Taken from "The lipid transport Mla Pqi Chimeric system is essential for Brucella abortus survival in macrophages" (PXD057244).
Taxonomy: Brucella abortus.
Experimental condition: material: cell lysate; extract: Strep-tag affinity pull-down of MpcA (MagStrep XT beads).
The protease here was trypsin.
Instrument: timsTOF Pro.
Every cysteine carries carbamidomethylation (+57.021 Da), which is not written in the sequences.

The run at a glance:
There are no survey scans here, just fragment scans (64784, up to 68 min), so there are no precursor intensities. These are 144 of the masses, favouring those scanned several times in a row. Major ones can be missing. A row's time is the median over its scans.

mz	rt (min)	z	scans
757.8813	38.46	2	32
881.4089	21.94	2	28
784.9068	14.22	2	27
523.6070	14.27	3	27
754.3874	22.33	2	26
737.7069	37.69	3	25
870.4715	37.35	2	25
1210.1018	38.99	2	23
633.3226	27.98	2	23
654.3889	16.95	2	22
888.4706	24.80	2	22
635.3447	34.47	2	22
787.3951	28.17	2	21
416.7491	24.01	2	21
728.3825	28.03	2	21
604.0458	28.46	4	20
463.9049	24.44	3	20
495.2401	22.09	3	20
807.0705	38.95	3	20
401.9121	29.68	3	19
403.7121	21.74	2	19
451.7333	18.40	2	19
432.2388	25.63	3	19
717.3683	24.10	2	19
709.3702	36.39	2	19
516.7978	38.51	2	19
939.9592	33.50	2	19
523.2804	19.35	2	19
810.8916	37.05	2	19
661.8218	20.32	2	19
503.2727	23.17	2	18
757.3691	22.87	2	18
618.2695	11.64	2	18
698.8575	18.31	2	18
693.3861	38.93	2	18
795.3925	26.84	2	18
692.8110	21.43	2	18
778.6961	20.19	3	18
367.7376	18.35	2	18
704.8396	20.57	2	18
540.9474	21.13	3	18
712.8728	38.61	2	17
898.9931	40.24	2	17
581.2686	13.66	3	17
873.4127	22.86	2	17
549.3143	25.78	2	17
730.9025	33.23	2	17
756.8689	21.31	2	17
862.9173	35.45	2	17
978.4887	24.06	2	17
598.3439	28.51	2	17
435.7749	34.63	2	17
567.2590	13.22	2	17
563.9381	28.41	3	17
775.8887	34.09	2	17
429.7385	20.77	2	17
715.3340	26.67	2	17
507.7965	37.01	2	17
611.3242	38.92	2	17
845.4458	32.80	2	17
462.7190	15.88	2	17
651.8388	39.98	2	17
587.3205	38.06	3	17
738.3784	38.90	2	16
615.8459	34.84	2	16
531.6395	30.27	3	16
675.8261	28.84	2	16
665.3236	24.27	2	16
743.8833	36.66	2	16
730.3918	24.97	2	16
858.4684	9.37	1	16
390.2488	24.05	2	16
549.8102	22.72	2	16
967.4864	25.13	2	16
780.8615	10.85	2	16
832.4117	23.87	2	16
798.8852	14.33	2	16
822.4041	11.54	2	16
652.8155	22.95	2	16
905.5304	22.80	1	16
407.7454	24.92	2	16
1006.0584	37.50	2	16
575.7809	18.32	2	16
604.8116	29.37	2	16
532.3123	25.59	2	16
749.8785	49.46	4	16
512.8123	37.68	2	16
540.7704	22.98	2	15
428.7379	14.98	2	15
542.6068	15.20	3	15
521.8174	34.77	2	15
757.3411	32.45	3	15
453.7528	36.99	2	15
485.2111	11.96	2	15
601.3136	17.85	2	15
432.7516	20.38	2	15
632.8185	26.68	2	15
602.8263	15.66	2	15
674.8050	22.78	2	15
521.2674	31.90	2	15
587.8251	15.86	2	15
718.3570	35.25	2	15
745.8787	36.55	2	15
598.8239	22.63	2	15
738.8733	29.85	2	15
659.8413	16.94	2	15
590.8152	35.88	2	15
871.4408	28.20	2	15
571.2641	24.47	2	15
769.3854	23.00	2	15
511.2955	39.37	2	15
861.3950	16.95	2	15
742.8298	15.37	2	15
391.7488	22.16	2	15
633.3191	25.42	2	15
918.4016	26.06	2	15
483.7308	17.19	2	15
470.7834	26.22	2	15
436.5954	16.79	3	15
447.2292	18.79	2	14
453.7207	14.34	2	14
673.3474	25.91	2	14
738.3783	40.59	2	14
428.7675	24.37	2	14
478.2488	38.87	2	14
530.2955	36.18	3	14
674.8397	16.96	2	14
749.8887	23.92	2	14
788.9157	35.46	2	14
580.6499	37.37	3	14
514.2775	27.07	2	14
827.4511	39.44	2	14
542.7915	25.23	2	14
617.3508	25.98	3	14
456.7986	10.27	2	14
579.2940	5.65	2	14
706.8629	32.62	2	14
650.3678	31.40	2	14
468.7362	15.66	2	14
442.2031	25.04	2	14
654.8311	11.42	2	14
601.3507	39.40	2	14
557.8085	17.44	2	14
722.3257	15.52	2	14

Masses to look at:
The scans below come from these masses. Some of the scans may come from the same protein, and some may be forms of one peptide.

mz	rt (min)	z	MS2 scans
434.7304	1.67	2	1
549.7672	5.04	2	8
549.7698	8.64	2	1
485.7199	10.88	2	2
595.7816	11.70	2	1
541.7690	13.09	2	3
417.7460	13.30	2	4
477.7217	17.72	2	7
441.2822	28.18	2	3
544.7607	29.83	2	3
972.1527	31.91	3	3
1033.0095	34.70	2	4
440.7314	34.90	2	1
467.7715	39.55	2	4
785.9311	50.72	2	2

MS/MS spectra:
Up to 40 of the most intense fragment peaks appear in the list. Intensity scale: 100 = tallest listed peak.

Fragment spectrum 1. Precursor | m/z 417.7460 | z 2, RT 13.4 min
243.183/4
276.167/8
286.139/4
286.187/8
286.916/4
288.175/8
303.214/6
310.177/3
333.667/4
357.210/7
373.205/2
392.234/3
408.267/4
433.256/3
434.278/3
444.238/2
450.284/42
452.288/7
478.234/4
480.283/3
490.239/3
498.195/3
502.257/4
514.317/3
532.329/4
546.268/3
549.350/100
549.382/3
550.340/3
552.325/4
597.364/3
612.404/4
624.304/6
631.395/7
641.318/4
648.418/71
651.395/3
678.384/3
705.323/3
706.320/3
Ions assigned: {"549.350": "y4", "648.418": "y5", "450.284": "y3", "286.187": "y2-NH3", "631.395": "y5-NH3", "303.214": "y2", "532.329": "y4-NH3", "286.139": "b3", "433.256": "y3-NH3"}
ID: GEVVFKR (0.99)

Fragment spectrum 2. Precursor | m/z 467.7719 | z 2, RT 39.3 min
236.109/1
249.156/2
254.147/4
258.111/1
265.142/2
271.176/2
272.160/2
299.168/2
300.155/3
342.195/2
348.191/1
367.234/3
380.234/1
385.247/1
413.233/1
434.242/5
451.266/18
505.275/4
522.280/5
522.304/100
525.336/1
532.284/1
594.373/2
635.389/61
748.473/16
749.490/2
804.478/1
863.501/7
Ions assigned: {"522.304": "y4", "635.389": "y5", "451.266": "y3", "748.473": "y6", "863.501": "y7", "434.242": "y3-NH3", "505.275": "y4-NH3", "300.155": "b3", "271.176": "y2-NH3", "272.160": "a3", "348.191": "IAY internal"}
ID: ADLIAYLR (0.99)

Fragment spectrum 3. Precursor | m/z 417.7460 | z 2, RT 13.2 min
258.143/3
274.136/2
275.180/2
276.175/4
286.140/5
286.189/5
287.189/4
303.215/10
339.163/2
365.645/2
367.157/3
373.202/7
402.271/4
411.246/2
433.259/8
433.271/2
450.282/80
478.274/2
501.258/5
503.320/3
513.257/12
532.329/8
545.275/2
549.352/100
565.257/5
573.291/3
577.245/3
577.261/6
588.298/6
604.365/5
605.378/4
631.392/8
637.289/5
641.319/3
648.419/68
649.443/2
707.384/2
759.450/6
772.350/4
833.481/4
Same precursor as scan 1 and at about the same time. Shared peaks include that scan's b3, y2, y3, y4 and y5.
Ions assigned: {"549.352": "y4", "450.282": "y3", "648.419": "y5", "303.215": "y2", "532.329": "y4-NH3", "631.392": "y5-NH3", "433.259": "y3-NH3", "759.450": "y6-H2O", "286.189": "y2-NH3", "286.140": "b3", "258.143": "a3", "275.180": "y4++"}
ID: GEVVFKR (0.98)

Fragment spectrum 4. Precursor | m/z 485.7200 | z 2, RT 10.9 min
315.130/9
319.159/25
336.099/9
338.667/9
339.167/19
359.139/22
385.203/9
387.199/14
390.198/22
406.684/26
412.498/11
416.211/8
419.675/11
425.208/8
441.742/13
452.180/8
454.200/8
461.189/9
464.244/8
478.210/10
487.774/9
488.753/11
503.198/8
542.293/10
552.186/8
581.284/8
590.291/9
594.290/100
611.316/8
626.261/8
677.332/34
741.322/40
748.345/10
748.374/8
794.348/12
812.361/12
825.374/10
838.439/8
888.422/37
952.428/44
Ions assigned: {"594.290": "y6", "741.322": "y7", "406.684": "y8++", "319.159": "y3", "359.139": "b4-H2O", "390.198": "y4", "812.361": "y8", "794.348": "y8-H2O"}
ID: GTAM[Oxidation]GFAGDK (0.99)

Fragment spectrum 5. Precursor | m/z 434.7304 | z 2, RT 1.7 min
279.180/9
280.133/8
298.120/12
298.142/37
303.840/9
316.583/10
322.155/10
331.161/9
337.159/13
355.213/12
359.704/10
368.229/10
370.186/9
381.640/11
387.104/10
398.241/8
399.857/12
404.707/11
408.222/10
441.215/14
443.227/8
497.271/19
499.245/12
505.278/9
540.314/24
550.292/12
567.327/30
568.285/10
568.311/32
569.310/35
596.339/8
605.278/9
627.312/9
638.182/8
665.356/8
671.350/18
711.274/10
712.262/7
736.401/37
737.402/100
Ions assigned: {"736.401": "b8", "298.142": "PAE internal", "568.311": "b6", "540.314": "a6", "497.271": "b5", "550.292": "b6-H2O", "359.704": "b8-H2O++", "408.222": "b4-H2O", "279.180": "b3-H2O", "665.356": "b7", "443.227": "y5"}
ID: KPAEAAPAN (0.98)

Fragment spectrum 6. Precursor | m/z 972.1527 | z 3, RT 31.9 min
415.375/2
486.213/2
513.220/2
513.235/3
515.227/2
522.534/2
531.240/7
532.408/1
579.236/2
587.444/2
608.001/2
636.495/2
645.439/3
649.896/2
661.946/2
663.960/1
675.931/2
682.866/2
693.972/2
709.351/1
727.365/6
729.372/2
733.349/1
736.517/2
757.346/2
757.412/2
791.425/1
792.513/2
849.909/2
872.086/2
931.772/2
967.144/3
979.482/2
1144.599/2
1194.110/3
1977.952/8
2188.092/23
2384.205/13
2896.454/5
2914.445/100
Ions assigned: {"2914.445": "p", "2188.092": "y23", "2384.205": "y25", "1977.952": "y21", "531.240": "b5", "727.365": "b7", "513.235": "b5-H2O", "709.351": "b7-H2O"}
ID: TLSDNPVPLPAADAAPADSDKKPAEAAPAN (0.60) / none of these (0.40)

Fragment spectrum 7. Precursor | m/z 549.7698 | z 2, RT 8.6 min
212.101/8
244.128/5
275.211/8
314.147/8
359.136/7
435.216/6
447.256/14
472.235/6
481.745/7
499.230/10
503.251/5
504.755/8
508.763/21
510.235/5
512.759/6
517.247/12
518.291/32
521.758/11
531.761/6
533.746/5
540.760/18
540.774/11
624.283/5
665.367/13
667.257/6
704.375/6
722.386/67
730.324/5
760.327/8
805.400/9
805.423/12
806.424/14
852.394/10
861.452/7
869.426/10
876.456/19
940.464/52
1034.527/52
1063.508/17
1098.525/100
Compared with scan 4, this peptide measures about 128.10 Da heavier. Moved by the same mass: that scan's y3 to 447.256 (y4 here), y4 to 518.291 (y5 here), y6 to 722.386 (y7 here), y7 to 869.426 (y8 here), y8 to 940.464 (y9 here).
Ions assigned: {"722.386": "y7", "940.464": "y9", "518.291": "y5", "540.760": "p-H2O++", "447.256": "y4", "665.367": "y6", "517.247": "b6-CH4SO", "805.423": "y8-CH4SO", "852.394": "y8-NH3", "869.426": "y8", "275.211": "y2", "760.327": "b9-CH4SO", "212.101": "b3-H2O", "359.136": "b4-H2O", "704.375": "y7-H2O", "435.216": "y8++"}
ID: GTAM[Oxidation]GFAGDKK (0.99)

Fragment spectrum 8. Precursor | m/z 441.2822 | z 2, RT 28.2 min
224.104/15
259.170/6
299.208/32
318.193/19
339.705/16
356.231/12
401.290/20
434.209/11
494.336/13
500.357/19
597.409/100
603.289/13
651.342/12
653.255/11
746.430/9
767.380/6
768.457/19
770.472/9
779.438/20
Ions assigned: {"597.409": "y5", "299.208": "y5++", "401.290": "y3", "500.357": "y4", "356.231": "y6++"}
ID: LGNPVILR (0.99)

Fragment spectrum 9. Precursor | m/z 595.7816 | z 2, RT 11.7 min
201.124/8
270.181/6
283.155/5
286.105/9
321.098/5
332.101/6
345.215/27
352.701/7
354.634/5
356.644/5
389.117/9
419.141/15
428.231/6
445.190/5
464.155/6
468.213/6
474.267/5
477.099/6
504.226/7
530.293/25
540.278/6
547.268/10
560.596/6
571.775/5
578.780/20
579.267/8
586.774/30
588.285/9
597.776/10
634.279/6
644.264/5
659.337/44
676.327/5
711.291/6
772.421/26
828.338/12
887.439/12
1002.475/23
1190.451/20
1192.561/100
Ions assigned: {"659.337": "y6", "586.774": "p-H2O++", "345.215": "y3", "772.421": "y7", "530.293": "y5", "1002.475": "y9", "419.141": "b4", "828.338": "b8-H2O", "286.105": "b3-H2O", "445.190": "TDDL internal"}
ID: STDDLEGQPTK (0.99)

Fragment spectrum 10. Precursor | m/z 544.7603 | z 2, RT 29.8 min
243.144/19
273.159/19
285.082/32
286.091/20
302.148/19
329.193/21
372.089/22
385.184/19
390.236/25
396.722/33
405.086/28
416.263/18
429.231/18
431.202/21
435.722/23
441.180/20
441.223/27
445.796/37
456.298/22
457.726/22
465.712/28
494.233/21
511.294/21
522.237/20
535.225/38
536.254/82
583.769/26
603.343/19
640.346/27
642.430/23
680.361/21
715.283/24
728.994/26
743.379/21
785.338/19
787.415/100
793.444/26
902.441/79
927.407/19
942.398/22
Ions assigned: {"787.415": "y6", "536.254": "p-NH3++", "902.441": "y7", "640.346": "y5", "715.283": "b5", "942.398": "b7", "494.233": "EHLN internal", "511.294": "y4", "243.144": "y2-H2O"}
ID: WDFEHLNK (0.99)

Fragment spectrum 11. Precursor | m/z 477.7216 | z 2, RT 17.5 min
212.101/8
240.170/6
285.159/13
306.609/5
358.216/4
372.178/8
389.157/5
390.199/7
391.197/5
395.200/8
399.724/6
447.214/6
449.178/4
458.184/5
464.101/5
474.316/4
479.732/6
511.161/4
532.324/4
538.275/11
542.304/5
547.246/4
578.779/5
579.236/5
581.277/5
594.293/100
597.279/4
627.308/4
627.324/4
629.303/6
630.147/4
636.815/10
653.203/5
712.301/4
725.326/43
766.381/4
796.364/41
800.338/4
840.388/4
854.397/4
Compared with scan 4, the neutral mass is about 16.00 Da lighter. The peaks in common include that scan's y4 and y6. Moved by the same mass: scan 4's y7 to 725.326, y8 to 796.364.
Ions assigned: {"594.293": "y6", "725.326": "y7", "796.364": "y8", "212.101": "b3-H2O", "390.199": "y4"}
ID: GTAMGFAGDK (0.90)

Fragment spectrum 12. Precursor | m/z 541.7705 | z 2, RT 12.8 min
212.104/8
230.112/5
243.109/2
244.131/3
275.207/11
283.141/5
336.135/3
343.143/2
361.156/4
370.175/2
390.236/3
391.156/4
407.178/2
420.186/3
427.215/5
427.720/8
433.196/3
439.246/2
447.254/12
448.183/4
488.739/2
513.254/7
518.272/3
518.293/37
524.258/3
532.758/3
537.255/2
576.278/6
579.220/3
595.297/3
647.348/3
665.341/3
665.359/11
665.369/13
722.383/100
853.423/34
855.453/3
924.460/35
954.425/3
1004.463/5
Relative to scan 7, the neutral mass is about 16.00 Da lighter. Shared peaks include that scan's y2, y4, y5, y6 and y7. Shifted by that mass, divided by the ion's charge: scan 7's y8 to 853.423, y8++ to 427.215, y9 to 924.460.
Ions assigned: {"722.383": "y7", "518.293": "y5", "924.460": "y9", "853.423": "y8", "447.254": "y4", "275.207": "y2", "665.359": "y6", "212.104": "b3-H2O", "513.254": "y10++", "230.112": "b3", "427.215": "y8++", "361.156": "b4", "390.236": "y3", "532.758": "p-H2O++", "244.131": "DK internal", "647.348": "y6-H2O", "336.135": "MGF internal", "343.143": "b4-H2O"}
ID: GTAMGFAGDKK (0.99)

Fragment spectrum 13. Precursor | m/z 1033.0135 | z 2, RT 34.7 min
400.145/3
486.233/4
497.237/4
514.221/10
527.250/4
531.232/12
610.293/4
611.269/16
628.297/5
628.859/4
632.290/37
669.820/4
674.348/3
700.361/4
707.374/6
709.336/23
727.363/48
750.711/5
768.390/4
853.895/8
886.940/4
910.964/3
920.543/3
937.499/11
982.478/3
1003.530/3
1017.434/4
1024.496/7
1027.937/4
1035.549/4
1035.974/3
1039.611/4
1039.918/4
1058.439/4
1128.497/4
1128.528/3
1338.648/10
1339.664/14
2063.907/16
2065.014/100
Ions assigned: {"2065.014": "p", "727.363": "b7", "632.290": "y6", "611.269": "b6-NH3", "531.232": "b5", "937.499": "b9", "1338.648": "y14", "514.221": "b5-NH3", "1024.496": "p-NH3++", "628.297": "b6", "610.293": "b6-H2O", "669.820": "y14++", "497.237": "PAADAA internal", "982.478": "y20++", "1128.528": "y12"}
ID: TLSDNPVPLPAADAAPADSDK (0.90)

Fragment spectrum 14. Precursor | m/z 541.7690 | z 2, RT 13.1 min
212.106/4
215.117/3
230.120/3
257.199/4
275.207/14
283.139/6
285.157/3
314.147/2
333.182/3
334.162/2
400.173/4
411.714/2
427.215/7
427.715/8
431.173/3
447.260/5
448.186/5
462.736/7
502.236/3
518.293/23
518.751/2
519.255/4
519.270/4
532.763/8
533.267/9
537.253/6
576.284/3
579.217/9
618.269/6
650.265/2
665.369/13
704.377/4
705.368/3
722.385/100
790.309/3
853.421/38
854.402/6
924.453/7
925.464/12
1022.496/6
Same precursor as scan 12 and at about the same time. Shared peaks include scan 12's y2, y4, y5, y6, y7, y8, y8++ and y9.
Ions assigned: {"722.385": "y7", "853.421": "y8", "518.293": "y5", "275.207": "y2", "665.369": "y6", "533.267": "p-H2O++ 13C", "532.763": "p-H2O++", "462.736": "y9++", "427.215": "y8++", "924.453": "y9", "618.269": "b7-H2O", "447.260": "y4", "704.377": "y7-H2O", "212.106": "b3-H2O", "257.199": "y2-H2O", "790.309": "b9-H2O", "333.182": "y6++", "705.368": "y7-NH3"}
ID: GTAMGFAGDKK (0.99)

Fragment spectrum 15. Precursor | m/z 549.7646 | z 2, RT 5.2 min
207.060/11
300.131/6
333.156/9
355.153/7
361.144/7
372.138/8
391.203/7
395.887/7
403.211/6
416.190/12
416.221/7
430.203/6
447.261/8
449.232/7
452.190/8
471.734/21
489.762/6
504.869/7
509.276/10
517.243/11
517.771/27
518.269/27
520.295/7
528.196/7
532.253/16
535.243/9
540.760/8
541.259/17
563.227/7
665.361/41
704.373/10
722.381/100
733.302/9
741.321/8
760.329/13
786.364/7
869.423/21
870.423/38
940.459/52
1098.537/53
Same precursor as scan 7, but 3 min earlier. Shared peaks include scan 7's y4, y6, y7, y8 and y9.
Ions assigned: {"722.381": "y7", "940.459": "y9", "665.361": "y6", "517.771": "p-CH4SO++", "518.269": "p-CH4SO++ 13C", "869.423": "y8", "541.259": "p-NH3++", "760.329": "b9-CH4SO", "517.243": "b6-CH4SO", "704.373": "y7-H2O", "333.156": "GFAG internal", "540.760": "p-H2O++", "447.261": "y4", "563.227": "b6-H2O"}
ID: GTAM[Oxidation]GFAGDKK (0.99)

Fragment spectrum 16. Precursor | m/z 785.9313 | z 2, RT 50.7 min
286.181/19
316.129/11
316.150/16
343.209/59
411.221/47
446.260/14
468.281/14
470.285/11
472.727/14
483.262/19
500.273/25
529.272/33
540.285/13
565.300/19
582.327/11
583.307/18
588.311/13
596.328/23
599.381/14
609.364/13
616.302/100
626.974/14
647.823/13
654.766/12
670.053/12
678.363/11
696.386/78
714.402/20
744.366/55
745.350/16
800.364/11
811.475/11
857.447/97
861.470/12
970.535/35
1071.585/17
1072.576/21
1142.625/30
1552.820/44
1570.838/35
Ions assigned: {"616.302": "y6", "857.447": "y8", "696.386": "b7-H2O", "343.209": "y3", "744.366": "y7", "411.221": "b4-H2O", "970.535": "y9", "1570.838": "p", "529.272": "y5", "1142.625": "y11", "500.273": "b5", "714.402": "b7", "583.307": "b6-H2O", "1071.585": "y10", "316.150": "b3"}
ID: EVSIATLLQSADPAR (0.99)

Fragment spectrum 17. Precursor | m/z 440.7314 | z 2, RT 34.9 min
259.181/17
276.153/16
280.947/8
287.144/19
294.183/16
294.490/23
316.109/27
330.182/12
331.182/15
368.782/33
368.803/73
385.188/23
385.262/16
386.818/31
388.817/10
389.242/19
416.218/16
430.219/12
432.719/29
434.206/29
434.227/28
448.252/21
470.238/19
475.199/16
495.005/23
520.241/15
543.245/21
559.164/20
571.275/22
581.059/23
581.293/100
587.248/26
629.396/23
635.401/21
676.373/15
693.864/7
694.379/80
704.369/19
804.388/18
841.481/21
Ions assigned: {"581.293": "y5", "694.379": "y6", "434.227": "y4", "276.153": "y2", "416.218": "y4-H2O", "676.373": "y6-H2O"}
ID: WLFSAEK (0.98)

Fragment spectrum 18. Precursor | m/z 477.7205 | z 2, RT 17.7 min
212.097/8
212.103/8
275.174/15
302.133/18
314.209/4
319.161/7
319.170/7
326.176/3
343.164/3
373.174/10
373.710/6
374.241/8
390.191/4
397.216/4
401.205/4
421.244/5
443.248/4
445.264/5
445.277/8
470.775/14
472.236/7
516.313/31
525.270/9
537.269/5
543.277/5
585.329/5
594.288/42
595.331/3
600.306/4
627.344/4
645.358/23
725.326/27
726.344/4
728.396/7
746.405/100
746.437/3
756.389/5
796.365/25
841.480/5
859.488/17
Same precursor as scan 11 and at about the same time. Recurring here: scan 11's y6, y7 and y8.
Ions assigned: {"594.288": "y6", "725.326": "y7", "796.365": "y8", "302.133": "y3-NH3", "373.174": "y4-NH3", "212.103": "b3-H2O", "319.161": "y3", "537.269": "y5"}
ID: GTAMGFAGDK (0.99)

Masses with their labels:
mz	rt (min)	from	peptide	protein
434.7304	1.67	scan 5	KPAEAAPAN	Cytochrome c, membrane-bound (Q57FX5)
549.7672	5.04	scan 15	GTAM[Oxidation]GFAGDKK	Cytochrome c, membrane-bound (Q57FX5)
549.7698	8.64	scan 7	GTAM[Oxidation]GFAGDKK	Cytochrome c, membrane-bound (Q57FX5)
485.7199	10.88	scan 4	GTAM[Oxidation]GFAGDK	Cytochrome c, membrane-bound (Q57FX5)
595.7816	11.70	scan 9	STDDLEGQPTK	truB
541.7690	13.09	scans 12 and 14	GTAMGFAGDKK	Cytochrome c, membrane-bound (Q57FX5)
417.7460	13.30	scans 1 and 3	GEVVFKR	Cytochrome c, membrane-bound (Q57FX5)
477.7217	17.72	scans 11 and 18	GTAMGFAGDK	Cytochrome c, membrane-bound (Q57FX5)
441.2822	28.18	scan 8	LGNPVILR	truB
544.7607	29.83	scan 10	WDFEHLNK	Cytochrome c, membrane-bound (Q57FX5)
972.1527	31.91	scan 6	TLSDNPVPLPAADAAPADSDKKPAEAAPAN (uncertain)	Cytochrome c, membrane-bound (Q57FX5), if the peptide is right
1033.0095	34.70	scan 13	TLSDNPVPLPAADAAPADSDK	Cytochrome c, membrane-bound (Q57FX5)
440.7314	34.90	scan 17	WLFSAEK	truB
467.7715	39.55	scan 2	ADLIAYLR	Cytochrome c, membrane-bound (Q57FX5)
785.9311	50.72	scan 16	EVSIATLLQSADPAR	Cytochrome c, membrane-bound (Q57FX5)

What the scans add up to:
- Scans 1, 2, 3, 4, 5, 7, 10, 11, 12, 13, 14, 15, 16 and 18: 8 peptides of Cytochrome c, membrane-bound (BruAb1_0039, Q57FX5). These scans cover residues 62-83, 132-139, 150-160 and 165-202 of its 202 residues. Scan 6 may belong here too.
- Scans 8, 9 and 17: 3 peptides of tRNA pseudouridine synthase B (truB, Q57A98). These scans cover residues 35-41, 88-98 and 278-285 of its 324 residues.